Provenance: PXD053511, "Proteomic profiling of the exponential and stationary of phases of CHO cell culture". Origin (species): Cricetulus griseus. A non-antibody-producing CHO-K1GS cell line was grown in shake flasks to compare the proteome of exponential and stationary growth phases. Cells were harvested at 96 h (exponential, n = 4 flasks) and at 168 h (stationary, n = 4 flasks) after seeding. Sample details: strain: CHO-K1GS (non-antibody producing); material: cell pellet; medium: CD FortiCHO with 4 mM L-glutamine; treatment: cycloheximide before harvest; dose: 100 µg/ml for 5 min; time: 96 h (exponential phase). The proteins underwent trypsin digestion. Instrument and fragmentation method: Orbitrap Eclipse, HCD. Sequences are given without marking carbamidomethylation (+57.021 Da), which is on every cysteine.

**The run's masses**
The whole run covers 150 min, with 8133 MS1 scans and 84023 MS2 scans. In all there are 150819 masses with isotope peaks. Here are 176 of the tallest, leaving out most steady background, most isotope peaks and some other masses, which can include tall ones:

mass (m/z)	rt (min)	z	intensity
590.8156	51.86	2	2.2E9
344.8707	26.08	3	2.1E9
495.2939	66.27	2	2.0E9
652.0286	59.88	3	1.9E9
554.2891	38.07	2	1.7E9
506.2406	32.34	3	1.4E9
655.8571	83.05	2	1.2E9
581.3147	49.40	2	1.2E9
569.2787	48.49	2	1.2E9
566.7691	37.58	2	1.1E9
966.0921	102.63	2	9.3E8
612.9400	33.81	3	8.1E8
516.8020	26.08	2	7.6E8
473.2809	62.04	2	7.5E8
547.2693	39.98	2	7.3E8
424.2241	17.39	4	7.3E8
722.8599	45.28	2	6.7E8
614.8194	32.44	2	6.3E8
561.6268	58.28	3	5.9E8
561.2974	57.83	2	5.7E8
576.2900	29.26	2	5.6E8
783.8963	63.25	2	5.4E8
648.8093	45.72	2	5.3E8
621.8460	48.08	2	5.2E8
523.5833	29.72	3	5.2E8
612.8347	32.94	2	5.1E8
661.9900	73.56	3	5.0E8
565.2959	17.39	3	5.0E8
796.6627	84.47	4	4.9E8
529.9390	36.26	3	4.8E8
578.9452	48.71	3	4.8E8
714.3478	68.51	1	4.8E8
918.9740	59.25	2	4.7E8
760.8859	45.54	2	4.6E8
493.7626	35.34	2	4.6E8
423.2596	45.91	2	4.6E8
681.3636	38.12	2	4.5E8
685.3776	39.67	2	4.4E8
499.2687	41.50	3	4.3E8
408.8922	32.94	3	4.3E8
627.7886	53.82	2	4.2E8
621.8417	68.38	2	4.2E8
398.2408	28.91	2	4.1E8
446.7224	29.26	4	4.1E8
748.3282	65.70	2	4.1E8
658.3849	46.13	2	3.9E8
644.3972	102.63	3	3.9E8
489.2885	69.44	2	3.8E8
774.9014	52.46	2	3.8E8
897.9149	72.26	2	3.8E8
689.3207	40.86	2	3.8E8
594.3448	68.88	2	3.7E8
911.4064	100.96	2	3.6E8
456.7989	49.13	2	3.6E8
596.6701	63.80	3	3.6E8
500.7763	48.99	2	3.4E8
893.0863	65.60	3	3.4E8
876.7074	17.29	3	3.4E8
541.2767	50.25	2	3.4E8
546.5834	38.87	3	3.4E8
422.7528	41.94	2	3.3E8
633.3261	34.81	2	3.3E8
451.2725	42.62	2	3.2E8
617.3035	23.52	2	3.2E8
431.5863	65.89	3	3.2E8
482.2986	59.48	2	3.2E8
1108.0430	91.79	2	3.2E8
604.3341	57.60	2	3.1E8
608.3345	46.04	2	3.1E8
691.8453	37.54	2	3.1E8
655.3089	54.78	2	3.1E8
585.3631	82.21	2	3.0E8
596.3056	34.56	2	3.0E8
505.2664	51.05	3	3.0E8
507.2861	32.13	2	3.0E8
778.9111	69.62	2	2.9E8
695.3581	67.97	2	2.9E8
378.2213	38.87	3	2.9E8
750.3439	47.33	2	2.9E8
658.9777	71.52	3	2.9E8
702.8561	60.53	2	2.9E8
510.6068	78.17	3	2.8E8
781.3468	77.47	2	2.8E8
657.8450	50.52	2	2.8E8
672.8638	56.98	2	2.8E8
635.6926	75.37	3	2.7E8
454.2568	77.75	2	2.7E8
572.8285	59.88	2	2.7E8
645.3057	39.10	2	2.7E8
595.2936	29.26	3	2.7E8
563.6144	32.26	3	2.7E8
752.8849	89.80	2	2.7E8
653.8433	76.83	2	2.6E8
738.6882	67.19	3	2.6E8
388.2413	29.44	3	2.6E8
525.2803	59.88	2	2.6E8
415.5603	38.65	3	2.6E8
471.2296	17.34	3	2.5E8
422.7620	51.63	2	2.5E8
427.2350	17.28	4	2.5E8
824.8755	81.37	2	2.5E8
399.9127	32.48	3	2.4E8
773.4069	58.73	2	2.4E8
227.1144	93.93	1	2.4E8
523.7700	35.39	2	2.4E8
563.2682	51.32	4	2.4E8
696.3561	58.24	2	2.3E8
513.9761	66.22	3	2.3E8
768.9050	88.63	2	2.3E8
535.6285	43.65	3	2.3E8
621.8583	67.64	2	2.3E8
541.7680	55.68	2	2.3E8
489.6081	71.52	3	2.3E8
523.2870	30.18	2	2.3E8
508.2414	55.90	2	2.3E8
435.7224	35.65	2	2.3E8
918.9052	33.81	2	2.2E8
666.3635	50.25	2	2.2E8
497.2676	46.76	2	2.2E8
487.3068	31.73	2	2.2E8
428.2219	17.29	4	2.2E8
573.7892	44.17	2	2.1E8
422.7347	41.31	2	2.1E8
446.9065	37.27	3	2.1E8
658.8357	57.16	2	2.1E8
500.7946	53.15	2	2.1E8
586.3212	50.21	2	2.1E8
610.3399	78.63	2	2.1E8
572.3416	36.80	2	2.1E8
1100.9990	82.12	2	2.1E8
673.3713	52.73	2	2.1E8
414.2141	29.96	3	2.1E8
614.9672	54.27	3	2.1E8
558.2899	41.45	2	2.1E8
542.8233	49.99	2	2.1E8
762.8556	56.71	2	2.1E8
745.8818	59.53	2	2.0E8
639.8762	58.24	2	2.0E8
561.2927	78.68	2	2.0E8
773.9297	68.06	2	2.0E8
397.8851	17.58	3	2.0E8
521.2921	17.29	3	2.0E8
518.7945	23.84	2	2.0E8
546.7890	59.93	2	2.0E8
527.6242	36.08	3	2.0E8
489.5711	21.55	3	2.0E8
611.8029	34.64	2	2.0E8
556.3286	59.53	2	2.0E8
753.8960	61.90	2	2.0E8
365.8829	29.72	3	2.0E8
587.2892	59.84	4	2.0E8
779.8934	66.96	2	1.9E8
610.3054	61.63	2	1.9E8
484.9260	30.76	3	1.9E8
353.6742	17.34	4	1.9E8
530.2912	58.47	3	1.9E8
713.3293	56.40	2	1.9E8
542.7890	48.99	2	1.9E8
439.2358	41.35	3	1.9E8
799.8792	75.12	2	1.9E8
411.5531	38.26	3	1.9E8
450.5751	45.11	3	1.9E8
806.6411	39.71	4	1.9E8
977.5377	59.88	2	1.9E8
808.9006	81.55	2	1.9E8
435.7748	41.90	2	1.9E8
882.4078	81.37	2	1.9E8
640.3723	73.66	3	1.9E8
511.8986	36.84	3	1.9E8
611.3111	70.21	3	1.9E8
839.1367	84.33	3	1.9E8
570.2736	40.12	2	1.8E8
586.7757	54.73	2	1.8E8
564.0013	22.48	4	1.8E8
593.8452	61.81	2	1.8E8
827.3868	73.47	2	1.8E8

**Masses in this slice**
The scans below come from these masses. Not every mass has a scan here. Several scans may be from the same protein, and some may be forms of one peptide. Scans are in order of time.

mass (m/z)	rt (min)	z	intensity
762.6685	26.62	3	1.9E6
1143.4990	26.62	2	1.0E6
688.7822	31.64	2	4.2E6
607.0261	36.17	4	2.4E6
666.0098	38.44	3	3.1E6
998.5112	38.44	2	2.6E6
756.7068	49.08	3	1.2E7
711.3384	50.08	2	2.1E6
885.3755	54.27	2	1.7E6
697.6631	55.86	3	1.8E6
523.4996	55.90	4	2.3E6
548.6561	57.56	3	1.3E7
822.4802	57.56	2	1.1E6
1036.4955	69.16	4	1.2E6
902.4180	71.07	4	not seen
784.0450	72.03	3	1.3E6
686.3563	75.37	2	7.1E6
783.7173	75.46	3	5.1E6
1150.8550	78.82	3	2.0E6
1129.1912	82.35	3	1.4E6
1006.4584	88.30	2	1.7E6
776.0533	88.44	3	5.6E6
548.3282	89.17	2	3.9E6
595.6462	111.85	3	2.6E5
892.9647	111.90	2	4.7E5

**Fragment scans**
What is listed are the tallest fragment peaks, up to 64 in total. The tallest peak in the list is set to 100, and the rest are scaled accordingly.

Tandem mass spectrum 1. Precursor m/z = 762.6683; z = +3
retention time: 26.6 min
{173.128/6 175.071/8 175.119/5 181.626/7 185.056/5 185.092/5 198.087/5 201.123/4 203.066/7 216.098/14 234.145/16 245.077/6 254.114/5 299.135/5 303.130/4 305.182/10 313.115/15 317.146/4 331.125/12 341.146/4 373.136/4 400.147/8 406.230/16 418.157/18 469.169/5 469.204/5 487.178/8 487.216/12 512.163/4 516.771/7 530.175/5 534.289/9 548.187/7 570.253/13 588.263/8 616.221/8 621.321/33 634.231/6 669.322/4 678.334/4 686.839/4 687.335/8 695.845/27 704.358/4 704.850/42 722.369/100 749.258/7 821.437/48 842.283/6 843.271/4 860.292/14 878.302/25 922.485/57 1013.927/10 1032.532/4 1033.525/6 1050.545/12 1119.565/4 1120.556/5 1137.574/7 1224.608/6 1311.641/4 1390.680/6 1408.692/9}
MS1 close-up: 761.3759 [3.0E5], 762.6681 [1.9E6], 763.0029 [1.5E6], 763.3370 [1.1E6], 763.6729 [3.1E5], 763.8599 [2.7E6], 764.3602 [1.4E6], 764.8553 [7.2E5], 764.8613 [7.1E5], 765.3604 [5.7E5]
Potential peptides:
1. DSQSSEDEPSSSQTVTSQTASK (0.99)
From: Torsin-1A-interacting protein 1 (Tor1aip1, A0A9J7G567)
Assignments:
| m/z | ion |
|---|---|
| 722.369 | y7 |
| 922.485 | y9 |
| 821.437 | y8 |
| 704.850 | y14^2+ |
| 621.321 | y6 |
| 695.845 | y14-H2O^2+ |
| 878.302 | b8 |
| 418.157 | b4 |
| 234.145 | y2 |
| 406.230 | y4 |
| 313.115 | b3-H2O |
| 860.292 | b8-H2O |
| 216.098 | internal-SQ |
| 1050.545 | y10 |
| 331.125 | b3 |
| 487.216 | internal-PSSSQ |
| 305.182 | y3 |
| 534.289 | y5 |
| 1408.692 | y14 |
| 487.178 | b5-H2O |
| 616.221 | b6-H2O |
| 400.147 | b4-H2O |
| 588.263 | internal-PSSSQT |
| 175.071 | a2 |
| 1137.574 | y11 |
| 749.258 | b7 |
| 203.066 | b2 |
| 516.771 | y10-H2O^2+ |
| 1390.680 | y14-H2O |
| 1033.525 | y10-NH3 |
| 634.231 | b6 |
| 1224.608 | y12 |
| 173.128 | internal-TV-CO |
| 245.077 | internal-ED |
| 185.056 | b2-H2O |
| 185.092 | internal-PS |
| 198.087 | internal-SQ-H2O |
| 299.135 | internal-SQT-H2O |
| 1120.556 | y11-NH3 |
| 317.146 | internal-SQT |
| 704.358 | y7-H2O |
| 1119.565 | y11-H2O |
| 1032.532 | y10-H2O |
| 303.130 | a3 |
| 201.123 | internal-TV |
| 1311.641 | y13 |

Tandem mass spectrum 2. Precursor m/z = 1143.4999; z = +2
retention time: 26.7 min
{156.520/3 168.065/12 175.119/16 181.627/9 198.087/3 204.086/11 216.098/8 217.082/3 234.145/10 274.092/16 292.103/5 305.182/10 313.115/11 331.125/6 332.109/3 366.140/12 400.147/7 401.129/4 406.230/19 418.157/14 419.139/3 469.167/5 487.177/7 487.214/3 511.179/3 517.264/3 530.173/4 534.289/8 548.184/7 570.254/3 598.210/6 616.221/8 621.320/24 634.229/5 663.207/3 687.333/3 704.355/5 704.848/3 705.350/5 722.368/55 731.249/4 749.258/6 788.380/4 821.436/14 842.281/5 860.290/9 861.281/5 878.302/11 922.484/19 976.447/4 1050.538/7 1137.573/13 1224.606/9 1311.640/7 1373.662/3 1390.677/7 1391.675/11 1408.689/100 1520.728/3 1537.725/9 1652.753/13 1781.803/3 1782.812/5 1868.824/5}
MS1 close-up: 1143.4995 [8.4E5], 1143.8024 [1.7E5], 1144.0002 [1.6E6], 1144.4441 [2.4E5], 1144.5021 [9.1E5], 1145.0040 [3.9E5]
The same neutral mass as scan 1, at another charge and at about the same time. Shared peaks include scan 1's y8, y9, y10, y11, y12, y13, y14 and y14^2+.
Potential peptides:
1. DSQSSEDEPSSSQTVTSQTASK (0.99)
From: Torsin-1A-interacting protein 1 (Tor1aip1, A0A9J7G567)
Assignments:
| m/z | ion |
|---|---|
| 1408.689 | y14 |
| 722.368 | y7 |
| 621.320 | y6 |
| 406.230 | y4 |
| 922.484 | y9 |
| 821.436 | y8 |
| 418.157 | b4 |
| 1652.753 | y16 |
| 1137.573 | y11 |
| 1391.675 | y14-NH3 |
| 878.302 | b8 |
| 313.115 | b3-H2O |
| 234.145 | y2 |
| 305.182 | y3 |
| 860.290 | b8-H2O |
| 1537.725 | y15 |
| 1224.606 | y12 |
| 616.221 | b6-H2O |
| 216.098 | internal-SQ |
| 534.289 | y5 |
| 1050.538 | y10 |
| 1311.640 | y13 |
| 400.147 | b4-H2O |
| 1390.677 | y14-H2O |
| 487.177 | b5-H2O |
| 749.258 | b7 |
| 331.125 | b3 |
| 861.281 | b8-NH3 |
| 705.350 | y14^2+ iso1 |
| 634.229 | b6 |
| 1782.812 | y17 iso1 |
| 1868.824 | y18 |
| 704.355 | y7-H2O |
| 401.129 | b4-NH3 |
| 731.249 | b7-H2O |
| 332.109 | internal-SED |
| 704.848 | y14^2+ |
| 198.087 | internal-SQ-H2O |
| 487.214 | internal-PSSSQ |
| 419.139 | internal-SSED |
| 217.082 | internal-SE |
| 517.264 | y5-NH3 |
| 1781.803 | y17 |

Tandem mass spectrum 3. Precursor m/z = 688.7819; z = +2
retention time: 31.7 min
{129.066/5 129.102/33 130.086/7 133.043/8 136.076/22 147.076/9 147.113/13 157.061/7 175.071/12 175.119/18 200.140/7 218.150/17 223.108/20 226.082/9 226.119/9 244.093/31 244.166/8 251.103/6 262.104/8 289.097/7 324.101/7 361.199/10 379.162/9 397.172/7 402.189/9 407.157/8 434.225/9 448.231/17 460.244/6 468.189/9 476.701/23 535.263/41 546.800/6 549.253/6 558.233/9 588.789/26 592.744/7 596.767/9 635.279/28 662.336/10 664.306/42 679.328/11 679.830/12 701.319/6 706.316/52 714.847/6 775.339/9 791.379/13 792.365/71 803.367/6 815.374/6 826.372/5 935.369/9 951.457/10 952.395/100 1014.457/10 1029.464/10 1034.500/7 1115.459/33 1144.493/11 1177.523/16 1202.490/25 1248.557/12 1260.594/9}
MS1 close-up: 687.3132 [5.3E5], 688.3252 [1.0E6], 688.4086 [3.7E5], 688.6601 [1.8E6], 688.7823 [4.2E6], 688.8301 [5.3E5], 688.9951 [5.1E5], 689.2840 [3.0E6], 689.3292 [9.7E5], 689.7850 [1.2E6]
Potential peptides:
1. SSSYCQESSWR (0.99)
From: Torsin-1A-interacting protein 1 (Tor1aip1, A0A9J7G567)
Assignments:
| m/z | ion |
|---|---|
| 952.395 | y7 |
| 792.365 | y6 |
| 664.306 | y5 |
| 535.263 | y4 |
| 1115.459 | y8 |
| 244.093 | b3-H2O |
| 1202.490 | y9 |
| 476.701 | y7^2+ |
| 136.076 | immonium Y |
| 223.108 | internal-SY-CO |
| 175.119 | y1 |
| 448.231 | y3 |
| 175.071 | b2 |
| 361.199 | y2 |
| 147.076 | a2 |
| 775.339 | y6-NH3 |
| 935.369 | y7-NH3 |
| 558.233 | y8^2+ |
| 468.189 | y7-NH3^2+ |
| 133.043 | immonium C(cam) |
| 407.157 | b4-H2O |
| 262.104 | b3 |
| 592.744 | y9-H2O^2+ |
| 157.061 | b2-H2O |
| 289.097 | internal-CQ |
| 324.101 | internal-YC |
| 251.103 | internal-SY |

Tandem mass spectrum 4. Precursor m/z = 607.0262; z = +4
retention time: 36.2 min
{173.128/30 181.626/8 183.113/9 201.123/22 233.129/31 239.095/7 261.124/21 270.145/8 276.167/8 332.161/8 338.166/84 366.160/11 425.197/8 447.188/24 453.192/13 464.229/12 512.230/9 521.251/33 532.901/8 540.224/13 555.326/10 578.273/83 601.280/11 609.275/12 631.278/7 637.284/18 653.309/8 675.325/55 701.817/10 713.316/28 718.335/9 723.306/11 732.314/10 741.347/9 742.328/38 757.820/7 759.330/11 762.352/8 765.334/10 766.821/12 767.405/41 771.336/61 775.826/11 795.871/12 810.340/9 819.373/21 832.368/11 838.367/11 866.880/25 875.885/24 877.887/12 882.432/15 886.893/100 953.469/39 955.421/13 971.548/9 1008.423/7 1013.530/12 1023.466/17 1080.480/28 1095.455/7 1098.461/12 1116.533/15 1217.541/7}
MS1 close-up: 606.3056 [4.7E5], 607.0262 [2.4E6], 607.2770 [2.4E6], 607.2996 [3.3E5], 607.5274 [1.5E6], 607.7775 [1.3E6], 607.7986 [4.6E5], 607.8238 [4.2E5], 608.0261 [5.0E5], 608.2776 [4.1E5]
Potential peptides: no reliable match

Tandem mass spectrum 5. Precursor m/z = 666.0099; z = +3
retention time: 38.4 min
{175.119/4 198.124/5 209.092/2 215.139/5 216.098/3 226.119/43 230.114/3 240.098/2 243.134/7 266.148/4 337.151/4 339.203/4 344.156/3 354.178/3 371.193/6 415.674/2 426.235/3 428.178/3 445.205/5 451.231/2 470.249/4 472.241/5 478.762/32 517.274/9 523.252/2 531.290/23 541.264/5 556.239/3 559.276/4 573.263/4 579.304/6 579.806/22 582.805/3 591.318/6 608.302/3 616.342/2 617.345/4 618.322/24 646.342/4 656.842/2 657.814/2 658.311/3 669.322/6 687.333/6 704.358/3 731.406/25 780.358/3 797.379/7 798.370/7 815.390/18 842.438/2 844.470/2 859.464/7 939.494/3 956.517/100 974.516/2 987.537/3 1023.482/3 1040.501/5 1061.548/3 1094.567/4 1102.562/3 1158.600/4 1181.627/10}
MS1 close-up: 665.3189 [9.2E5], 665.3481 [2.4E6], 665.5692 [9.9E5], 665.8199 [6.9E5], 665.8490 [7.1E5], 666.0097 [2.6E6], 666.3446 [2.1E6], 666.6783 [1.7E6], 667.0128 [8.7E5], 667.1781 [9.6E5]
Potential peptides:
1. LEQTSQQPQPQLSPATSR (0.99)
From: Torsin-1A-interacting protein 1 (Tor1aip1, A0A9J7G567)
Assignments:
| m/z | ion |
|---|---|
| 956.517 | y9 |
| 226.119 | internal-QP |
| 478.762 | y9^2+ |
| 731.406 | y7 |
| 618.322 | y6 |
| 531.290 | y5 |
| 815.390 | b7 |
| 1181.627 | y11 |
| 797.379 | b7-H2O |
| 798.370 | b7-NH3 |
| 243.134 | b2 |
| 859.464 | y8 |
| 371.193 | b3 |
| 591.318 | y11^2+ |
| 669.322 | b6-H2O |
| 687.333 | b6 |
| 198.124 | internal-QP-CO |
| 1040.501 | b9 |
| 445.205 | internal-QTSQ |
| 541.264 | b5-H2O |
| 215.139 | a2 |
| 472.241 | b4 |
| 339.203 | internal-PQL |
| 646.342 | y12-H2O^2+ |
| 470.249 | y9-NH3^2+ |
| 266.148 | y5^2+ |
| 559.276 | b5 |
| 175.119 | y1 |
| 230.114 | internal-QT |
| 582.805 | y11-NH3^2+ |
| 939.494 | y9-NH3 |
| 426.235 | internal-PQLS |
| 344.156 | internal-SQQ |
| 354.178 | internal-QQP |
| 216.098 | internal-SQ |
| 1023.482 | b9-NH3 |
| 842.438 | y8-NH3 |
| 451.231 | internal-QPQP |

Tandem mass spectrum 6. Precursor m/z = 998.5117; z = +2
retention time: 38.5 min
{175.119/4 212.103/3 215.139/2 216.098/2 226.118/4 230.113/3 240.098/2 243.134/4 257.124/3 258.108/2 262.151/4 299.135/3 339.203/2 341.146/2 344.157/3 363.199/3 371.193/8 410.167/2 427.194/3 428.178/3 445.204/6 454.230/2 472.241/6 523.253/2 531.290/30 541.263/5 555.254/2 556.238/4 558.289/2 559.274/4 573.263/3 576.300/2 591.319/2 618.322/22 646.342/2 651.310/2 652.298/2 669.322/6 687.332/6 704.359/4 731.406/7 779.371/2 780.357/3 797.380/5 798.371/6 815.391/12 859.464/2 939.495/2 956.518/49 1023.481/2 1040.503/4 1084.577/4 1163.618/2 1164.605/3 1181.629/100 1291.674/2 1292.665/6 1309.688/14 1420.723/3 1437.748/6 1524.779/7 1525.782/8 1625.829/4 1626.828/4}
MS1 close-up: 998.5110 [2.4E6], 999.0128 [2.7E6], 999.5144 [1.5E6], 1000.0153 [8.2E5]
The same neutral mass as scan 5, at another charge and at about the same time. Recurring here: that scan's y1, y5, y6, y7, y8, y9, y11 and y11^2+.
Potential peptides:
1. LEQTSQQPQPQLSPATSR (0.99)
From: Torsin-1A-interacting protein 1 (Tor1aip1, A0A9J7G567)
Assignments:
| m/z | ion |
|---|---|
| 1181.629 | y11 |
| 956.518 | y9 |
| 531.290 | y5 |
| 618.322 | y6 |
| 1309.688 | y12 |
| 815.391 | b7 |
| 371.193 | b3 |
| 1525.782 | y14 iso1 |
| 731.406 | y7 |
| 1524.779 | y14 |
| 1292.665 | y12-NH3 |
| 669.322 | b6-H2O |
| 687.332 | b6 |
| 1437.748 | y13 |
| 472.241 | b4 |
| 445.204 | internal-QTSQ |
| 798.371 | b7-NH3 |
| 541.263 | b5-H2O |
| 797.380 | b7-H2O |
| 243.134 | b2 |
| 1626.828 | y15 iso1 |
| 175.119 | y1 |
| 1040.503 | b9 |
| 1084.577 | y10 |
| 226.118 | internal-QP |
| 559.274 | b5 |
| 1625.829 | y15 |
| 262.151 | y2 |
| 230.113 | internal-QT |
| 1420.723 | y13-NH3 |
| 363.199 | y3 |
| 1164.605 | y11-NH3 |
| 344.157 | internal-SQQ |
| 212.103 | internal-QT-H2O |
| 257.124 | internal-QQ |
| 258.108 | internal-EQ |
| 215.139 | a2 |
| 454.230 | b4-H2O |
| 240.098 | internal-EQ-H2O |
| 859.464 | y8 |
| 1291.674 | y12-H2O |
| 1023.481 | b9-NH3 |
| 646.342 | y12-H2O^2+ |
| 339.203 | internal-PQL |
| 216.098 | internal-SQ |
| 1163.618 | y11-H2O |
| 591.319 | y11^2+ |
| 939.495 | y9-NH3 |

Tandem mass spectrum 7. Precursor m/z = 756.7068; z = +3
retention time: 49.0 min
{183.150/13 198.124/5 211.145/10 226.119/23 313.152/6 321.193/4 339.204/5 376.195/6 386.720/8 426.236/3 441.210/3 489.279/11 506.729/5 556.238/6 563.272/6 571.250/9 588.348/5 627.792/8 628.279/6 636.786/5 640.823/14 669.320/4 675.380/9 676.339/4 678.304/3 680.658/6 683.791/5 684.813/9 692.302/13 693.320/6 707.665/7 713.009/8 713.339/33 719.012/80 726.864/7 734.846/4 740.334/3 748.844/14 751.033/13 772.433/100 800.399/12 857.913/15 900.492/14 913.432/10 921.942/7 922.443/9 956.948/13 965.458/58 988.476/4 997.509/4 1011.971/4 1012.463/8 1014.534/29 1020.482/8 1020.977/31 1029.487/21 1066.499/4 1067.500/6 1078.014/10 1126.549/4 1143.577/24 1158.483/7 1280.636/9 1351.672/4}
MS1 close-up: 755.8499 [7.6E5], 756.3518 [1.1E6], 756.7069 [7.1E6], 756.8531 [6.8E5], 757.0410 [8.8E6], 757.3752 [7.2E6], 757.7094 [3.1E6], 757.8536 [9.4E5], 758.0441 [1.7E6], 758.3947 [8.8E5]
Potential peptides:
1. LPQSQDFTAHENQPSVLNSR (0.99)
From: Torsin-1A-interacting protein 1 (Tor1aip1, A0A9J7G567)
Assignments:
| m/z | ion |
|---|---|
| 772.433 | y7 |
| 719.012 | y19^3+ |
| 965.458 | y17^2+ |
| 1020.977 | y18-NH3^2+ |
| 1014.534 | y9 |
| 1143.577 | y10 |
| 226.119 | internal-PQ |
| 1029.487 | y18^2+ |
| 857.913 | y15^2+ |
| 900.492 | y8 |
| 748.844 | b13^2+ |
| 640.823 | y11^2+ |
| 183.150 | a2 |
| 956.948 | y17-NH3^2+ |
| 751.033 | p-NH3^3+ |
| 800.399 | y14^2+ |
| 489.279 | y4 |
| 211.145 | b2 |
| 1078.014 | y19^2+ |
| 913.432 | y16-NH3^2+ |
| 1280.636 | y11 |
| 684.813 | b12^2+ |
| 922.443 | y16^2+ iso1 |
| 675.380 | y6 |
| 1020.482 | y18-H2O^2+ |
| 386.720 | y7^2+ |
| 627.792 | b11^2+ |
| 921.942 | y16^2+ |
| 726.864 | y13^2+ |
| 556.238 | internal-PQSQD |
| 313.152 | internal-PQS |
| 376.195 | y3 |
| 563.272 | b10^2+ |
| 339.204 | b3 |
| 588.348 | y5 |
| 198.124 | internal-PQ-CO |
| 1351.672 | y12 |
| 669.320 | b6 |
| 1126.549 | y10-NH3 |
| 988.476 | b9 |
| 997.509 | y9-NH3 |
| 321.193 | b3-H2O |
| 676.339 | y12^2+ |
| 740.334 | b13-NH3^2+ |
| 426.236 | b4 |
| 441.210 | internal-PQSQ |

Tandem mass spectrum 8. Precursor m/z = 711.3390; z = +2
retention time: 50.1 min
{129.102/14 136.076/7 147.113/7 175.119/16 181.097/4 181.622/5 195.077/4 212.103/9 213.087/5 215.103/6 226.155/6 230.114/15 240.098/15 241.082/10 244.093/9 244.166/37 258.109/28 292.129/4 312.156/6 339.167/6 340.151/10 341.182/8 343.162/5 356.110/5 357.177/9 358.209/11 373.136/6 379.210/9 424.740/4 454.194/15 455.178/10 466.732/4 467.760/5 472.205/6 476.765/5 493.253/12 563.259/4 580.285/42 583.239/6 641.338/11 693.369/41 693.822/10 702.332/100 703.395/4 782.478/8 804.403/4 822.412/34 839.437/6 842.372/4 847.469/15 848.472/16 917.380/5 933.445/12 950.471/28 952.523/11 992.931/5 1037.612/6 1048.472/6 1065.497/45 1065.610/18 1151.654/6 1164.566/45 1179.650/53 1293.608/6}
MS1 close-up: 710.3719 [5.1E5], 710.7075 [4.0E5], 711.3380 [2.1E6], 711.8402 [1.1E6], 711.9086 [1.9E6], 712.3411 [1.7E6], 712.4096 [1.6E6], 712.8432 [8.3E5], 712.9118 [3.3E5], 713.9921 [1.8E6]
Potential peptides:
1. QEVDQELSNGFR (0.99)
From: Torsin-1A-interacting protein 1 (Tor1aip1, A0A9J7G567)
Assignments:
| m/z | ion |
|---|---|
| 702.332 | p-H2O^2+ |
| 1164.566 | y10 |
| 1065.497 | y9 |
| 580.285 | y5 |
| 693.369 | y6 |
| 822.412 | y7 |
| 950.471 | y8 |
| 258.109 | b2 |
| 175.119 | y1 |
| 230.114 | a2 |
| 454.194 | b4-H2O |
| 240.098 | b2-H2O |
| 493.253 | y4 |
| 933.445 | y8-NH3 |
| 340.151 | b3-NH3 |
| 455.178 | b4-NH3 |
| 241.082 | b2-NH3 |
| 357.177 | b3 |
| 244.093 | internal-DQ |
| 379.210 | y3 |
| 1048.472 | y9-NH3 |
| 339.167 | b3-H2O |
| 1293.608 | y11 |
| 472.205 | b4 |
| 373.136 | internal-DQE |
| 215.103 | internal-VD |
| 583.239 | b5-NH3 |
| 343.162 | internal-VDQ |
| 563.259 | y5-NH3 |
| 804.403 | y7-H2O |
| 466.732 | y8-H2O^2+ |
Probable co-eluting peptide: GRDQALPTLLNPK [z=2] - y1 147.113, y2 244.166, y3 358.209, b6 641.338, y7 782.478, b8 839.437, b9 952.523, b10 1065.610, b11 1179.650

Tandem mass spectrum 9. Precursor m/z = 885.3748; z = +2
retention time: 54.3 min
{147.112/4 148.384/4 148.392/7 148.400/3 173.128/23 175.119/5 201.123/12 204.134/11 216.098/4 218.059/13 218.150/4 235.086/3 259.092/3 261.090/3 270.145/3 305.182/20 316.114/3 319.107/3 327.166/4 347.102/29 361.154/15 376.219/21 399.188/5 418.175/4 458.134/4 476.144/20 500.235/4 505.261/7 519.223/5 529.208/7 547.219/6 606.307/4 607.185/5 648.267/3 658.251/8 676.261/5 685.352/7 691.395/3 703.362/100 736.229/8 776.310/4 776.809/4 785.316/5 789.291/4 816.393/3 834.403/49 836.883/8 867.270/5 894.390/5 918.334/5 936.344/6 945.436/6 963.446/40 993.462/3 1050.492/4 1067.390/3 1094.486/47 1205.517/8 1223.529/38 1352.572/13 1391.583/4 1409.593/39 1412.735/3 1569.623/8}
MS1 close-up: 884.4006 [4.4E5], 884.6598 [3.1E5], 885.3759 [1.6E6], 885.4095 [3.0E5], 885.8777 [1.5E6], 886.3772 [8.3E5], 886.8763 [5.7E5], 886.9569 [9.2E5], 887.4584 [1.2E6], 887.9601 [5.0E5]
Potential peptides:
1. SLCGEEMEMPTEATGK (0.99)
From: Protein KRI1 homolog (Kri1, A0A9J7FT97)
Assignments:
| m/z | ion |
|---|---|
| 703.362 | y7 |
| 834.403 | y8 |
| 1094.486 | y10 |
| 963.446 | y9 |
| 1409.593 | y13 |
| 1223.529 | y11 |
| 347.102 | internal-CGE |
| 173.128 | a2 |
| 376.219 | y4 |
| 305.182 | y3 |
| 476.144 | internal-CGEE |
| 361.154 | b3 |
| 1352.572 | y12 |
| 218.059 | internal-CG |
| 201.123 | b2 |
| 204.134 | y2 |
| 658.251 | b6-H2O |
| 1205.517 | y11-H2O |
| 1569.623 | y14 |
| 505.261 | y5 |
| 529.208 | b5-H2O |
| 685.352 | y7-H2O |
| 945.436 | y9-H2O |
| 547.219 | b5 |
| 936.344 | b8 |
| 785.316 | y14^2+ |
| 676.261 | b6 |
| 399.188 | internal-PTEA |
| 918.334 | b8-H2O |
| 519.223 | a5 |
| 776.809 | y14-NH3^2+ |
| 500.235 | internal-PTEAT |
| 147.112 | y1 |
| 776.310 | y14-H2O^2+ |
| 418.175 | b4 |
| 1391.583 | y13-H2O |
| 606.307 | y6 |
| 789.291 | b7-H2O |
| 259.092 | internal-EE |
| 316.114 | internal-GEE |
| 816.393 | y8-H2O |
| 1067.390 | b9 |
| 261.090 | internal-EM |
| 648.267 | a6 |

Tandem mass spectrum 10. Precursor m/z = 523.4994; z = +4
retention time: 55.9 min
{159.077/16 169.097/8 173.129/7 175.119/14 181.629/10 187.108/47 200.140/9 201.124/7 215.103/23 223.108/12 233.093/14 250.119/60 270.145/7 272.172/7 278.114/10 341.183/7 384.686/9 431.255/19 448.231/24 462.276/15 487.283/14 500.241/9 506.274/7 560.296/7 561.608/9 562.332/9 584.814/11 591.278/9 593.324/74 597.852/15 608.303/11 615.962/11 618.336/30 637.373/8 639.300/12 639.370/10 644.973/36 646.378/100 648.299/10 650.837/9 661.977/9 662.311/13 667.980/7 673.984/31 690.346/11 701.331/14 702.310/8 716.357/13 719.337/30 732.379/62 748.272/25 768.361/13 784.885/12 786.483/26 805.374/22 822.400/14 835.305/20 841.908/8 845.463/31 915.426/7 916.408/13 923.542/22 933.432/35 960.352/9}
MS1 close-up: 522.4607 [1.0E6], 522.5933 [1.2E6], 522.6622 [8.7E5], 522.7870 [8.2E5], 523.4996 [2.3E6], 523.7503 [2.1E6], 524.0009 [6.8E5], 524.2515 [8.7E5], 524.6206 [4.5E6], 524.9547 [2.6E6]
Potential peptides:
1. ASSYNHMDPDKLNGLWSR (0.99)
From: Torsin-1A-interacting protein 1 (Tor1aip1, A0A9J7G567)
Assignments:
| m/z | ion |
|---|---|
| 593.324 | y10^2+ |
| 732.379 | y6 |
| 644.973 | y16^3+ |
| 845.463 | y7 |
| 673.984 | y17^3+ |
| 618.336 | y5 |
| 448.231 | y3 |
| 159.077 | b2 |
| 487.283 | y8^2+ |
| 175.119 | y1 |
| 716.357 | y12^2+ |
| 784.885 | y13^2+ |
| 615.962 | y15^3+ |
| 584.814 | y10-NH3^2+ |
| 561.608 | y14^3+ |
| 650.837 | y11^2+ |
| 841.908 | y14^2+ |
| 341.183 | internal-PDK |
| 915.426 | b16^2+ |

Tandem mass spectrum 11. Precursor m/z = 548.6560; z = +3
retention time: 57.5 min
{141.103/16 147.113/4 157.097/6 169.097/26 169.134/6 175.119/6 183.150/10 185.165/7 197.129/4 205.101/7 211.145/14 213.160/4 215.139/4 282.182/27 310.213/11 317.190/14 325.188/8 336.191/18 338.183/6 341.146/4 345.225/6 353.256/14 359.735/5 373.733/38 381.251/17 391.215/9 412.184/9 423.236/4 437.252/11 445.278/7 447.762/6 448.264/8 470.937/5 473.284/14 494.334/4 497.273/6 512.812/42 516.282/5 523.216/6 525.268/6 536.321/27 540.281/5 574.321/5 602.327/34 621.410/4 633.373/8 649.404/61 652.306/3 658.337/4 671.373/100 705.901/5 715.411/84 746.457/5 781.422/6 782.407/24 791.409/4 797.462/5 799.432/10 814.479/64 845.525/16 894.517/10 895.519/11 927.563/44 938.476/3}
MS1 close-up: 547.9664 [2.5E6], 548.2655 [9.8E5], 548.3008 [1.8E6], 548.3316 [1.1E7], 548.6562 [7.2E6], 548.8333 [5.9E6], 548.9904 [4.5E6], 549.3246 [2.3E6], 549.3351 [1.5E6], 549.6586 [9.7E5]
Potential peptides:
1. ISHVVLPVQPENALK (0.99)
From: Torsin-1A-interacting protein 1 (Tor1aip1, A0A9J7G567)
Assignments:
| m/z | ion |
|---|---|
| 671.373 | y6 |
| 649.404 | b6 |
| 373.733 | b7^2+ |
| 536.321 | b5 |
| 782.407 | y7-NH3 |
| 336.191 | y6^2+ |
| 845.525 | b8 |
| 437.252 | b4 |
| 310.213 | internal-VLP |
| 799.432 | y7 |
| 391.215 | y7-H2O^2+ |
| 412.184 | internal-PENA |
| 325.188 | internal-PVQ |
| 445.278 | y4 |
| 781.422 | y7-H2O |
| 338.183 | b3 |
| 525.268 | internal-PENAL |
| 746.457 | b7 |
| 574.321 | y5 |
| 621.410 | a6 |
| 147.113 | y1 |
| 341.146 | internal-PEN |
| 423.236 | internal-SHVV |
Probable co-eluting peptide: APLVLEQGLR [z=2] - b2 169.097, y1 175.119, b3 282.182, y3 345.225, b4 381.251, y4 473.284, b5 494.334, y5 602.327, y6 715.411, y7 814.479, y8 927.563

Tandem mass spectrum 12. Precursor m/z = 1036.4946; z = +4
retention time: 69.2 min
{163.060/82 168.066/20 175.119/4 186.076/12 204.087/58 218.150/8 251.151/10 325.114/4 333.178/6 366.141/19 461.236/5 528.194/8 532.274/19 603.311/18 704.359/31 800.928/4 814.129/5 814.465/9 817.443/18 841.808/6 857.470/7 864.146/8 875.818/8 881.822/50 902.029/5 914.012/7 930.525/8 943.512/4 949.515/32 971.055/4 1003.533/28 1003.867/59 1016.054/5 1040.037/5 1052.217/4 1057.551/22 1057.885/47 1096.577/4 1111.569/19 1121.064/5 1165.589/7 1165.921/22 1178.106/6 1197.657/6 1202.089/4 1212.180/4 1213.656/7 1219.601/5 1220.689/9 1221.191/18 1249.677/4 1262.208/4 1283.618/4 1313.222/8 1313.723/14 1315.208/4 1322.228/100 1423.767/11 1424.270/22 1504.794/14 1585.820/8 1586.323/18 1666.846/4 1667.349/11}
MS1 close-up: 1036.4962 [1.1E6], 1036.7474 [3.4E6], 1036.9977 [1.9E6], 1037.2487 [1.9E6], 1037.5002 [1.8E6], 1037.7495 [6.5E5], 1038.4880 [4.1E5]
Potential peptides:
1. HLN[Glycan:HexNAc2Hex8]SSVPRPQPAILLLTAAQDAK (0.90)
From: Torsin-1A-interacting protein 1 (Tor1aip1, A0A9J7G567)
Assignments:
| m/z | ion |
|---|---|
| 1322.228 | Y1^2+ |
| 1003.867 | Y3^3+ iso1 |
| 204.087 | HexNAc |
| 881.822 | Y1^3+ |
| 1057.885 | Y4^3+ iso1 |
| 949.515 | Y2^3+ |
| 704.359 | y7 |
| 1003.533 | Y3^3+ |
| 1424.270 | Y2^2+ iso1 |
| 1057.551 | Y4^3+ |
| 168.066 | HexNAc-2H2O |
| 532.274 | y5 |
| 366.141 | HexHexNAc |
| 1111.569 | Y5^3+ |
| 603.311 | y6 |
| 1221.191 | Y0^2+ iso1 |
| 1586.323 | Y4^2+ iso1 |
| 817.443 | y8 |
| 1504.794 | Y3^2+ |
| 186.076 | HexNAc-H2O |
| 1423.767 | Y2^2+ |
| 1667.349 | Y5^2+ iso1 |
| 251.151 | b2 |
| 1220.689 | Y0^2+ |
| 814.465 | Y0^3+ iso1 |
| 1585.820 | Y4^2+ |
| 528.194 | Hex2HexNAc |
| 218.150 | y2 |
| 930.525 | y9 |
| 1213.656 | b11 |
| 333.178 | y3 |
| 902.029 | y17^2+ |
| 461.236 | y4 |
| 814.129 | Y0^3+ |
| 1666.846 | Y5^2+ |

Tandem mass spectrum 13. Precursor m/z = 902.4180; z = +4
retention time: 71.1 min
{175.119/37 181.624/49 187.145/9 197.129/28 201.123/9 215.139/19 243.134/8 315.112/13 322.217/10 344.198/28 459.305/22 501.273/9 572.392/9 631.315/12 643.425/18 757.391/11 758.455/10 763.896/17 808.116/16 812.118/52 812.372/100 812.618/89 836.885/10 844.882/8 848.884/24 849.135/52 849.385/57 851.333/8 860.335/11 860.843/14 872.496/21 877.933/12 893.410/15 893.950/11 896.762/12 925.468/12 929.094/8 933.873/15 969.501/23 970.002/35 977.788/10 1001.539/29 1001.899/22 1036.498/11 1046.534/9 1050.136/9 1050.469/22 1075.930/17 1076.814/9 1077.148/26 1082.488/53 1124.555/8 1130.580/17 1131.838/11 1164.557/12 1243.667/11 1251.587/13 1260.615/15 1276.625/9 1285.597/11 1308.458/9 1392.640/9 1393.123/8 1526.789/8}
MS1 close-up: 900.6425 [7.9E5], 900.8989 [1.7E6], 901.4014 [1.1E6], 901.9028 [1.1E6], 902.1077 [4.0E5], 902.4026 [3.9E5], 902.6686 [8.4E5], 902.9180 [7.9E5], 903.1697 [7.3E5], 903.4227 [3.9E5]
Potential peptides:
1. ITFPGCFTNSCCSHPLSNPGELEENDAIGVKR (0.99)
From: Isopentenyl-diphosphate Delta-isomerase 1 (Idi1, G3GR90)
Assignments:
| m/z | ion |
|---|---|
| 812.372 | y29^4+ iso1 |
| 812.618 | y29^4+ iso2 |
| 849.385 | y30^4+ iso2 |
| 1082.488 | y29^3+ |
| 812.118 | y29^4+ |
| 849.135 | y30^4+ iso1 |
| 175.119 | y1 |
| 970.002 | y18^2+ iso1 |
| 1001.539 | y9 |
| 197.129 | b2-H2O |
| 344.198 | b3-H2O |
| 848.884 | y30^4+ |
| 969.501 | y18^2+ |
| 1050.469 | y28^3+ iso1 |
| 459.305 | y4 |
| 872.496 | y8 |
| 215.139 | b2 |
| 643.425 | y6 |
| 1130.580 | y10 |
| 763.896 | y14^2+ |
| 315.112 | internal-PGC |
| 1243.667 | y11 |
| 322.217 | y6^2+ |
| 758.455 | y7 |
| 977.788 | y26^3+ |
| 501.273 | y9^2+ |
| 1392.640 | y25^2+ |
| 572.392 | y5 |
| 1050.136 | y28^3+ |
| 187.145 | a2 |
| 1526.789 | y14 |

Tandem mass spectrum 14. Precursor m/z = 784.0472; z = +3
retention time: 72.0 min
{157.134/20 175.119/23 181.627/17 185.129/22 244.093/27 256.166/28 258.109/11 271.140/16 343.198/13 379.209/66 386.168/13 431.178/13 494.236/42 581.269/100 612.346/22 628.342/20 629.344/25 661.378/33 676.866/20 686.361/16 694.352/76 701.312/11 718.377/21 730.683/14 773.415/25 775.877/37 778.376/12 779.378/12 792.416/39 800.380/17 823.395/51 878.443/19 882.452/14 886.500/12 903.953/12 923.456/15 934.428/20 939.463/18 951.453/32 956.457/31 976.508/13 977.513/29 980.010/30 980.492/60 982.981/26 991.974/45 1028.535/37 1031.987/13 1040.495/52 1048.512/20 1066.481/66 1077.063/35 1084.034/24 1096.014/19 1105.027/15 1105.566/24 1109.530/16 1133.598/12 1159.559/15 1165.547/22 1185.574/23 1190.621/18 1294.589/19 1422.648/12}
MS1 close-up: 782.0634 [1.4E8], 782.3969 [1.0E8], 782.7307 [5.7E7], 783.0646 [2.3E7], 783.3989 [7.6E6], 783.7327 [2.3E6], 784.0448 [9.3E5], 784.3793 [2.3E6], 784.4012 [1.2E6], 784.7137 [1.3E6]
Potential peptides:
1. AAQDSDLVKQEVDQELSN[Deamidated]GFR (0.99)
From: Torsin-1A-interacting protein 1 (Tor1aip1, A0A9J7G567)
Assignments:
| m/z | ion |
|---|---|
| 581.269 | y5 |
| 694.352 | y6 |
| 1066.481 | y9 |
| 379.209 | y3 |
| 1040.495 | y18^2+ |
| 823.395 | y7 |
| 494.236 | y4 |
| 775.877 | y13^2+ |
| 951.453 | y8 |
| 244.093 | internal-QD |
| 982.981 | y17^2+ |
| 175.119 | y1 |
| 1185.574 | b11 |
| 1165.547 | y10 |
| 934.428 | y8-NH3 |
| 1294.589 | y11 |
| 1096.014 | y19-NH3^2+ |
| 939.463 | y16^2+ |
| 800.380 | b8 |
| 271.140 | b3 |
| 386.168 | b4 |
| 1031.987 | y18-NH3^2+ |
| 431.178 | internal-DSDL |
| 1422.648 | y12 |
| 778.376 | p-NH3^3+ |
| 258.109 | internal-QE |
| 701.312 | b7 |

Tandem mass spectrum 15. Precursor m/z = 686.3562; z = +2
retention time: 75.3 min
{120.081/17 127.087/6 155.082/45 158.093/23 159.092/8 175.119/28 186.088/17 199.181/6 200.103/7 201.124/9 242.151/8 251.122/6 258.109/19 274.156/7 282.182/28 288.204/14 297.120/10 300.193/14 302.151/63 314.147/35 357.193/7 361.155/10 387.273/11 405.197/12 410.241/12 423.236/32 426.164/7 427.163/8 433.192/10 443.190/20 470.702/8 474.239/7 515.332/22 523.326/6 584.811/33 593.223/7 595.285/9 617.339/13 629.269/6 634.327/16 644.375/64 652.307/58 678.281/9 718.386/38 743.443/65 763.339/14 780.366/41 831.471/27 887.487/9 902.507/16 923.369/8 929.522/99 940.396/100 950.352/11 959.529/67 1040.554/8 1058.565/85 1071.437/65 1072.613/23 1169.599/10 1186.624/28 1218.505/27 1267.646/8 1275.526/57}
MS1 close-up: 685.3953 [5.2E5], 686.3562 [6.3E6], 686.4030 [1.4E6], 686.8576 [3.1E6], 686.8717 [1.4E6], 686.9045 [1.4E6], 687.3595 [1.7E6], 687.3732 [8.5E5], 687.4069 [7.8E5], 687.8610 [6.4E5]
Potential peptides:
1. NAQEWVEQVIR (0.99)
From: Torsin-1A-interacting protein 1 (Tor1aip1, A0A9J7G567)
Assignments:
| m/z | ion |
|---|---|
| 929.522 | y7 |
| 1058.565 | y8 |
| 743.443 | y6 |
| 644.375 | y5 |
| 314.147 | b3 |
| 584.811 | y9-H2O^2+ |
| 175.119 | y1 |
| 1186.624 | y9 |
| 158.093 | a2 |
| 515.332 | y4 |
| 443.190 | b4 |
| 186.088 | b2 |
| 288.204 | y2 |
| 387.273 | y3 |
| 297.120 | b3-NH3 |
| 1169.599 | y9-NH3 |
| 159.092 | immonium W |
| 1040.554 | y8-H2O |
| 426.164 | b4-NH3 |
| 629.269 | b5 |
Probable co-eluting peptide: LSVLGAITSVQQR [z=2] - b2 201.124, b3 300.193, y5 617.339, y6 718.386, y7 831.471, y8 902.507, y9 959.529, y10 1072.613

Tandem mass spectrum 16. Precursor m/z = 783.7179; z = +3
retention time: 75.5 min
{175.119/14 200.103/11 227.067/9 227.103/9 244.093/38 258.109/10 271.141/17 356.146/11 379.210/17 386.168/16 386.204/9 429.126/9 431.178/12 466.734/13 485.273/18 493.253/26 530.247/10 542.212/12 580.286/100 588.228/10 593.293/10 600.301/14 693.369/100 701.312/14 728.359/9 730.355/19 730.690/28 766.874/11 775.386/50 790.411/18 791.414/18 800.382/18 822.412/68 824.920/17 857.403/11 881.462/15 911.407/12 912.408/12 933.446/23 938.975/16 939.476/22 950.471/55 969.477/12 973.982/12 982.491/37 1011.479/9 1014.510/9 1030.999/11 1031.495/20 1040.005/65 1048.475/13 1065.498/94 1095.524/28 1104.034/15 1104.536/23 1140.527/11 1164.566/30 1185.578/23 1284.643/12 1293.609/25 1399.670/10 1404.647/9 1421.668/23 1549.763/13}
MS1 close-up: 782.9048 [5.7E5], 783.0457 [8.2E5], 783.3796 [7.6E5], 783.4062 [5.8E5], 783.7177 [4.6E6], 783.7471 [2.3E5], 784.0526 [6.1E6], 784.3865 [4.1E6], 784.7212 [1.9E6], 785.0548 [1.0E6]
Against scan 14, this peptide measures about 0.99 Da lighter. Recurring here: scan 14's b3, b4, b7, b8, b11, y1 and y3. Moved by the same mass: that scan's y4 to 493.253, y5 to 580.286, y6 to 693.369, y7 to 822.412, y8 to 950.471.
Potential peptides:
1. AAQDSDLVKQEVDQELSNGFR (0.99)
From: Torsin-1A-interacting protein 1 (Tor1aip1, A0A9J7G567)
Assignments:
| m/z | ion |
|---|---|
| 580.286 | y5 |
| 693.369 | y6 |
| 1065.498 | y9 |
| 822.412 | y7 |
| 1040.005 | y18^2+ |
| 950.471 | y8 |
| 775.386 | y13^2+ |
| 244.093 | internal-QD |
| 982.491 | y17^2+ |
| 1164.566 | y10 |
| 1095.524 | y19-NH3^2+ |
| 493.253 | y4 |
| 1293.609 | y11 |
| 1421.668 | y12 |
| 933.446 | y8-NH3 |
| 1185.578 | b11 |
| 1104.536 | y19^2+ iso1 |
| 939.476 | y16^2+ iso1 |
| 1031.495 | y18-NH3^2+ |
| 800.382 | b8 |
| 485.273 | internal-VKQE |
| 824.920 | y14^2+ |
| 271.141 | b3 |
| 379.210 | y3 |
| 386.168 | b4 |
| 938.975 | y16^2+ |
| 881.462 | y15^2+ |
| 1104.034 | y19^2+ |
| 701.312 | b7 |
| 175.119 | y1 |
| 1048.475 | y9-NH3 |
| 1549.763 | y13 |
| 466.734 | y8-H2O^2+ |
| 973.982 | y17-NH3^2+ |
| 431.178 | internal-DSDL |
| 1284.643 | b12 |
| 766.874 | y13-NH3^2+ |
| 200.103 | internal-AQ |
| 1030.999 | y18-H2O^2+ |
| 593.293 | b11^2+ |
| 1399.670 | b13 |
| 258.109 | internal-QE |
| 588.228 | b6 |
| 386.204 | internal-KQE |
| 1404.647 | y12-NH3 |

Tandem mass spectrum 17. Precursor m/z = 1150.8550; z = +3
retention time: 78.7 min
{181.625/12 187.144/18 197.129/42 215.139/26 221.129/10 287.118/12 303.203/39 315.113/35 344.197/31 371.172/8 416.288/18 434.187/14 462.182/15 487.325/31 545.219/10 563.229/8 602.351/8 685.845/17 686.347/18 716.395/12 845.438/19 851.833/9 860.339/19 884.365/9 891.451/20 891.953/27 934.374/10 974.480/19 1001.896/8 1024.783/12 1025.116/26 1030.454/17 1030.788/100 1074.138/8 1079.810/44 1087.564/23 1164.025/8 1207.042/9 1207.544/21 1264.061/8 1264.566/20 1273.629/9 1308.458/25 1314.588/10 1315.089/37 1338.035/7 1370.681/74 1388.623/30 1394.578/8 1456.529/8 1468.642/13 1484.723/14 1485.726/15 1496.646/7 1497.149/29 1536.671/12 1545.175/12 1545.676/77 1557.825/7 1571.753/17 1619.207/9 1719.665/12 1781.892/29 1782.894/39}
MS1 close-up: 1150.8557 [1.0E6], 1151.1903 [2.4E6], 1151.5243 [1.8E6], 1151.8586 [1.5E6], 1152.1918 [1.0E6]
Relative to scan 13, the neutral mass is about 156.10 Da lighter. Shared peaks include scan 13's b2. Moved by the same mass: that scan's y4 to 303.203 (y3 here), y5 to 416.288 (y4 here), y6 to 487.325 (y5 here), y7 to 602.351 (y6 here), y8 to 716.395 (y7 here).
Potential peptides:
1. ITFPGCFTNSCCSHPLSNPGELEENDAIGVK (0.99)
From: Isopentenyl-diphosphate Delta-isomerase 1 (Idi1, G3GR90)
Assignments:
| m/z | ion |
|---|---|
| 1370.681 | y13 |
| 197.129 | b2-H2O |
| 303.203 | y3 |
| 1782.894 | y17 iso1 |
| 315.113 | internal-PGC |
| 344.197 | b3-H2O |
| 487.325 | y5 |
| 1781.892 | y17 |
| 891.953 | y17^2+ iso1 |
| 215.139 | b2 |
| 1087.564 | y10 |
| 1207.544 | y22^2+ iso1 |
| 1264.566 | y23^2+ iso1 |
| 891.451 | y17^2+ |
| 845.438 | y8 |
| 974.480 | y9 |
| 686.347 | y13^2+ iso1 |
| 416.288 | y4 |
| 187.144 | a2 |
| 1030.454 | y28^3+ |
| 1571.753 | y15 |
| 685.845 | y13^2+ |
| 462.182 | internal-FPGC |
| 1485.726 | y14 iso1 |
| 1484.723 | y14 |
| 716.395 | y7 |
| 1545.175 | y28^2+ |
| 1536.671 | y28-NH3^2+ |
| 1314.588 | y24^2+ |
| 1273.629 | y12 |
| 1207.042 | y22^2+ |
| 563.229 | internal-PGCFT |
| 1264.061 | y23^2+ |
| 602.351 | y6 |
| 1496.646 | y27^2+ |

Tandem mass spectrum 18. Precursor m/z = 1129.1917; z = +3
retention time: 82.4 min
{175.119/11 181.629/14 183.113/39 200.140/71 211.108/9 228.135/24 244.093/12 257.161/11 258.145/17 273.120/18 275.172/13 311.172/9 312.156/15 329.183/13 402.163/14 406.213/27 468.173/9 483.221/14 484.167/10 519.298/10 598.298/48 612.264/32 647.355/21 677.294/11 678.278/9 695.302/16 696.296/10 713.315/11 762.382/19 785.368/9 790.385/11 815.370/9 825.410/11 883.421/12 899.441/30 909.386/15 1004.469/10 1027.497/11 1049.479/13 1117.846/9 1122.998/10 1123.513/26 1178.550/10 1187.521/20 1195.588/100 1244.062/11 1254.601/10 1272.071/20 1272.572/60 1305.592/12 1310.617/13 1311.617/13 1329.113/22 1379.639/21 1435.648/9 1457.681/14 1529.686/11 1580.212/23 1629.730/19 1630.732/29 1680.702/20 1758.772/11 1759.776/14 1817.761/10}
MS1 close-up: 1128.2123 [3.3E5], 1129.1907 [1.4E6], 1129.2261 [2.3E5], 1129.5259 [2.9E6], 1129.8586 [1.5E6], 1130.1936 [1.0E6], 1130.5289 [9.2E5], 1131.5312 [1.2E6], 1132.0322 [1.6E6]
Potential peptides:
1. QVTGNETLGLEEQDLEGDFDPAQHDQLMQK (0.99)
From: Protein KRI1 homolog (Kri1, A0A9J7FT97)
Assignments:
| m/z | ion |
|---|---|
| 1195.588 | y10 |
| 200.140 | a2 |
| 1272.572 | y22^2+ iso1 |
| 598.298 | y10^2+ |
| 612.264 | b6-NH3 |
| 899.441 | y7 |
| 1630.732 | y14 iso1 |
| 406.213 | y3 |
| 1123.513 | p-NH3^3+ |
| 228.135 | b2 |
| 647.355 | y5 |
| 1272.071 | y22^2+ |
| 762.382 | y6 |
| 1629.730 | y14 |
| 273.120 | internal-TGN |
| 258.145 | y2-NH3 |
| 312.156 | b3-NH3 |
| 402.163 | internal-TGNE |
| 483.221 | b5-NH3 |
| 1759.776 | y15 iso1 |
| 1457.681 | y12 |
| 329.183 | b3 |
| 275.172 | y2 |
| 1311.617 | y11 iso1 |
| 1310.617 | y11 |
| 883.421 | b9-NH3 |
| 244.093 | internal-NE |
| 713.315 | b7-NH3 |
| 825.410 | b8-H2O |
| 257.161 | y2-H2O |
| 1758.772 | y15 |
| 1027.497 | y8 |
| 519.298 | y4 |
| 211.108 | b2-NH3 |
| 815.370 | y14^2+ |
| 311.172 | b3-H2O |

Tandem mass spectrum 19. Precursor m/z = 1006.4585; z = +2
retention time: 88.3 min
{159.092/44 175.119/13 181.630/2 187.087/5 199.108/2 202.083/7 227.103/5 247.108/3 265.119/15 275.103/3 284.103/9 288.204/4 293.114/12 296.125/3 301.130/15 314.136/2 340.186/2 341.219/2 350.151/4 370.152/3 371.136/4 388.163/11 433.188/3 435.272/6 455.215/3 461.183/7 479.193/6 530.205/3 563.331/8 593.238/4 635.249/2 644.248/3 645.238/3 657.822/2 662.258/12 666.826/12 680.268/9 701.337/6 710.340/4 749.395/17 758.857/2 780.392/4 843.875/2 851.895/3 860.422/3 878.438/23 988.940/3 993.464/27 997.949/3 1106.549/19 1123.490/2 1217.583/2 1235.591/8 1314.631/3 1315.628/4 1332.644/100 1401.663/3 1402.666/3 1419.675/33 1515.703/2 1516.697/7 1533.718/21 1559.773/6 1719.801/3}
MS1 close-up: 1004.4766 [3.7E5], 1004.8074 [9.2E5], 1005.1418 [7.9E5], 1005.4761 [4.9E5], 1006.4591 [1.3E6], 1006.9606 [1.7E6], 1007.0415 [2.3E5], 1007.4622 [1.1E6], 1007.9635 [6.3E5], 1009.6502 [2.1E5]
Potential peptides:
1. EYWNSPELDEGEQFLR (0.99)
From: Protein KRI1 homolog (Kri1, A0A9J7FT97)
Assignments:
| m/z | ion |
|---|---|
| 1332.644 | y11 |
| 159.092 | immonium W |
| 1419.675 | y12 |
| 993.464 | y8 |
| 878.438 | y7 |
| 1533.718 | y13 |
| 1106.549 | y9 |
| 749.395 | y6 |
| 265.119 | a2 |
| 301.130 | internal-WN |
| 175.119 | y1 |
| 662.258 | b5-H2O |
| 293.114 | b2 |
| 666.826 | y11^2+ |
| 388.163 | internal-WNS |
| 680.268 | b5 |
| 1235.591 | y10 |
| 563.331 | y4 |
| 202.083 | internal-NS |
| 461.183 | b3-H2O |
| 1516.697 | y13-NH3 |
| 435.272 | y3 |
| 701.337 | y12-H2O^2+ |
| 479.193 | b3 |
| 227.103 | internal-PE |
| 710.340 | y12^2+ |
| 288.204 | y2 |
| 350.151 | internal-YW |
| 1315.628 | y11-NH3 |
| 593.238 | b4 |
| 1402.666 | y12-H2O iso1 |
| 851.895 | y14-NH3^2+ |
| 275.103 | b2-H2O |
| 455.215 | internal-PELD |
| 997.949 | p-NH3^2+ |
| 860.422 | y7-H2O |
| 1719.801 | y14 |
| 1401.663 | y12-H2O |
| 1314.631 | y11-H2O |
| 370.152 | internal-WNS-H2O |
| 296.125 | internal-SPE-H2O |
| 1217.583 | y10-H2O |
| 1515.703 | y13-H2O |
| 657.822 | y11-H2O^2+ |
| 758.857 | y13-NH3^2+ |
| 199.108 | internal-PE-CO |
| 314.136 | internal-SPE |
| 340.186 | internal-PEL |

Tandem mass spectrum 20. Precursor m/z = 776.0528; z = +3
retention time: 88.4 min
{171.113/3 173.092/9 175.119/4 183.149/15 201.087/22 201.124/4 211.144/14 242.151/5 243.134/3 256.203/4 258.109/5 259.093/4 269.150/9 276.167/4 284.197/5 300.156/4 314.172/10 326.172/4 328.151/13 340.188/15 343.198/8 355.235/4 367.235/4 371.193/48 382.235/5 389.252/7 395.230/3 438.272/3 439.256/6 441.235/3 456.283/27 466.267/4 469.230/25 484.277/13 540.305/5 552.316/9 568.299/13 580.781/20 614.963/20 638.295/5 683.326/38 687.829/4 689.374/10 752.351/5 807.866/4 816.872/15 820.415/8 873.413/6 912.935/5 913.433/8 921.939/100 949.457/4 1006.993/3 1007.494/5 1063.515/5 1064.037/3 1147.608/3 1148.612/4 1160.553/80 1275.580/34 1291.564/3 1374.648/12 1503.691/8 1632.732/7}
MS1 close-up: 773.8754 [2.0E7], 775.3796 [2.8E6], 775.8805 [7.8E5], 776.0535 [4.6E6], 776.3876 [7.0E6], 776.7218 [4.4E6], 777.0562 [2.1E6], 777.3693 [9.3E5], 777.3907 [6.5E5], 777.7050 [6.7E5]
Potential peptides:
1. AELGIPLEEVDPNEMHYLTR (0.99)
From: Isopentenyl-diphosphate Delta-isomerase 1 (Idi1, G3GR90)
Assignments:
| m/z | ion |
|---|---|
| 921.939 | y15^2+ |
| 1160.553 | y9 |
| 371.193 | b4 |
| 683.326 | internal-PLEEVD |
| 1275.580 | y10 |
| 456.283 | a5 |
| 469.230 | internal-PLEE |
| 201.087 | b2 |
| 580.781 | y9^2+ |
| 816.872 | y13^2+ |
| 340.188 | internal-PLE |
| 183.149 | internal-IP-CO |
| 211.144 | internal-IP |
| 568.299 | internal-PLEEV |
| 484.277 | b5 |
| 1374.648 | y11 |
| 689.374 | y5 |
| 314.172 | b3 |
| 552.316 | y4 |
| 173.092 | a2 |
| 913.433 | y15-NH3^2+ |
| 1503.691 | y12 |
| 820.415 | y6 |
| 343.198 | a4 |
| 1632.732 | y13 |
| 389.252 | y3 |
| 873.413 | y14^2+ |
| 752.351 | y12^2+ |
| 912.935 | y15-H2O^2+ |
| 1007.494 | y17^2+ iso1 |
| 638.295 | y10^2+ |
| 284.197 | internal-LGI |
| 807.866 | y13-H2O^2+ |
| 276.167 | y2 |
| 687.829 | y11^2+ |
| 175.119 | y1 |
| 259.093 | internal-EE |
| 300.156 | internal-ELG |
| 949.457 | y7 |
| 466.267 | b5-H2O |
| 1006.993 | y17^2+ |
| 243.134 | internal-EL |
| 171.113 | internal-LG |

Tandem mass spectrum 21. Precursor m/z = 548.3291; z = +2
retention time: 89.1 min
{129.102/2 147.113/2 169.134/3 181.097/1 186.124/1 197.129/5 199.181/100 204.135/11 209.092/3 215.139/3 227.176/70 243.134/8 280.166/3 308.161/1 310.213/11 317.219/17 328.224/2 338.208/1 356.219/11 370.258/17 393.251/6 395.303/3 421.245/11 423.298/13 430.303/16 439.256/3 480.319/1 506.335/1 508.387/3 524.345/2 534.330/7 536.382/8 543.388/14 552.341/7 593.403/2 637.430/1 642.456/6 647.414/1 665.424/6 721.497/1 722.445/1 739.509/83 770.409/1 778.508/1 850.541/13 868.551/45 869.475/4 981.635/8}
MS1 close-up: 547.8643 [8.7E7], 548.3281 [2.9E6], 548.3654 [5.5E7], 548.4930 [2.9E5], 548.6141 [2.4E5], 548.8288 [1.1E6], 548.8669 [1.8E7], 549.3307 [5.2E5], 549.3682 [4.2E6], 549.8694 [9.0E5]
Potential peptides:
1. IIVDTFLFK (0.85)
2. something unlisted (0.15)
From: Isopentenyl-diphosphate Delta-isomerase 1 (Idi1, G3GR90)
Assignments:
| m/z | ion |
|---|---|
| 199.181 | a2 |
| 227.176 | b2 |
| 869.475 | y7 |
| 147.113 | y1 |
| 129.102 | y1-H2O |
| 770.409 | y6 |
Probable co-eluting peptide: LLEPVLLLGK [z=2] - y2 204.135, y3 317.219, b3 356.219, y4 430.303, y5 543.388, b5 552.341, y6 642.456, b6 665.424, y7 739.509, b7 778.508, y8 868.551, y9 981.635

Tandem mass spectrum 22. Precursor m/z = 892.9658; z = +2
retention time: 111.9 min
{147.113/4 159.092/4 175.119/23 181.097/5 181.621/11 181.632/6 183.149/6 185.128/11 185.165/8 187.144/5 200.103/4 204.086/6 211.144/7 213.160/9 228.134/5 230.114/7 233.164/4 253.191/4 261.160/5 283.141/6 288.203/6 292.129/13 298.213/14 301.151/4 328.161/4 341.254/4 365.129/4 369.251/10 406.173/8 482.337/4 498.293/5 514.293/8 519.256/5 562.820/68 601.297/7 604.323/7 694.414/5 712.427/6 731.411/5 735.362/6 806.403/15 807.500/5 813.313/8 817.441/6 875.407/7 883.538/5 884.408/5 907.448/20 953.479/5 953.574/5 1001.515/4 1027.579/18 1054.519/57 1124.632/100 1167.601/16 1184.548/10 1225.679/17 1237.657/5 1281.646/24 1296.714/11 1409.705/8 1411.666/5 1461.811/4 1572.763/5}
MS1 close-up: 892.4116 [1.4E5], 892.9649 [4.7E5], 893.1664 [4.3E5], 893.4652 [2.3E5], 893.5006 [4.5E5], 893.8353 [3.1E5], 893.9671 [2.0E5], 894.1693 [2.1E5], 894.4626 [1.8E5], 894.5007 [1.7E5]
Potential peptides:
1. LVYQNIFTAMQAMVR (0.99)
From: Guanine nucleotide-binding protein subunit alpha (GNA11, Q3HR09)
Assignments:
| m/z | ion |
|---|---|
| 1054.519 | y9 |
| 1281.646 | y11 |
| 175.119 | y1 |
| 907.448 | y8 |
| 1167.601 | y10 |
| 806.403 | y7 |
| 213.160 | b2 |
| 406.173 | internal-YQN |
| 1409.705 | y12 |
| 185.165 | a2 |
| 601.297 | b5-NH3 |
| 604.323 | y5 |
| 735.362 | y6 |
| 731.411 | b6 |
| 1572.763 | y13 |
| 519.256 | internal-YQNI |

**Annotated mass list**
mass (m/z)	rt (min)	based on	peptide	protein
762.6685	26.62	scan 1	DSQSSEDEPSSSQTVTSQTASK	Tor1aip1
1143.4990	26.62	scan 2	DSQSSEDEPSSSQTVTSQTASK	Tor1aip1
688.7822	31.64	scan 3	SSSYCQESSWR	Tor1aip1
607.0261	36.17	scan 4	no label	-
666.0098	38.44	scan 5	LEQTSQQPQPQLSPATSR	Tor1aip1
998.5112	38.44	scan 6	LEQTSQQPQPQLSPATSR	Tor1aip1
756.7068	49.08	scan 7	LPQSQDFTAHENQPSVLNSR	Tor1aip1
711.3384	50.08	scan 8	QEVDQELSNGFR	Tor1aip1
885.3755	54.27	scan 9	SLCGEEMEMPTEATGK	Kri1
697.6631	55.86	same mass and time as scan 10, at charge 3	ASSYNHMDPDKLNGLWSR	Tor1aip1
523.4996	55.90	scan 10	ASSYNHMDPDKLNGLWSR	Tor1aip1
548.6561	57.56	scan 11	ISHVVLPVQPENALK	Tor1aip1
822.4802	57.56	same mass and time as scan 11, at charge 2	ISHVVLPVQPENALK	Tor1aip1
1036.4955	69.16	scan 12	HLN[Glycan:HexNAc2Hex8]SSVPRPQPAILLLTAAQDAK	Tor1aip1
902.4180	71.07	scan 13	ITFPGCFTNSCCSHPLSNPGELEENDAIGVKR	Idi1
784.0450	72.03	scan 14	AAQDSDLVKQEVDQELSN[Deamidated]GFR	Tor1aip1
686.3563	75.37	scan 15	NAQEWVEQVIR	Tor1aip1
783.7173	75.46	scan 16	AAQDSDLVKQEVDQELSNGFR	Tor1aip1
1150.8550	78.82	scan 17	ITFPGCFTNSCCSHPLSNPGELEENDAIGVK	Idi1
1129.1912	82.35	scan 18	QVTGNETLGLEEQDLEGDFDPAQHDQLMQK	Kri1
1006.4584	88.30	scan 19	EYWNSPELDEGEQFLR	Kri1
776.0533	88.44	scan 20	AELGIPLEEVDPNEMHYLTR	Idi1
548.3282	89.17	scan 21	IIVDTFLFK	Idi1
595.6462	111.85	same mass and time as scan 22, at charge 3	LVYQNIFTAMQAMVR	GNA11
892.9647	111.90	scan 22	LVYQNIFTAMQAMVR	GNA11

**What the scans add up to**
- Scans 1, 2, 3, 5, 6, 7, 8, 10, 11, 12, 14, 15 and 16: 10 peptides of Torsin-1A-interacting protein 1 (Tor1aip1, A0A9J7G567). These scans cover residues 130-147, 152-173, 263-293, 297-307, 408-430, 461-481 and 557-589 of its 594 residues.
- Scans 9, 18 and 19: 3 peptides of Protein KRI1 homolog (Kri1, A0A9J7FT97). These scans cover residues 243-258, 382-411 and 601-616 of its 714 residues.
- Scans 13, 17, 20 and 21: 4 peptides of Isopentenyl-diphosphate Delta-isomerase 1 (Idi1, G3GR90). These scans cover residues 133-164, 172-191 and 257-265 of its 285 residues.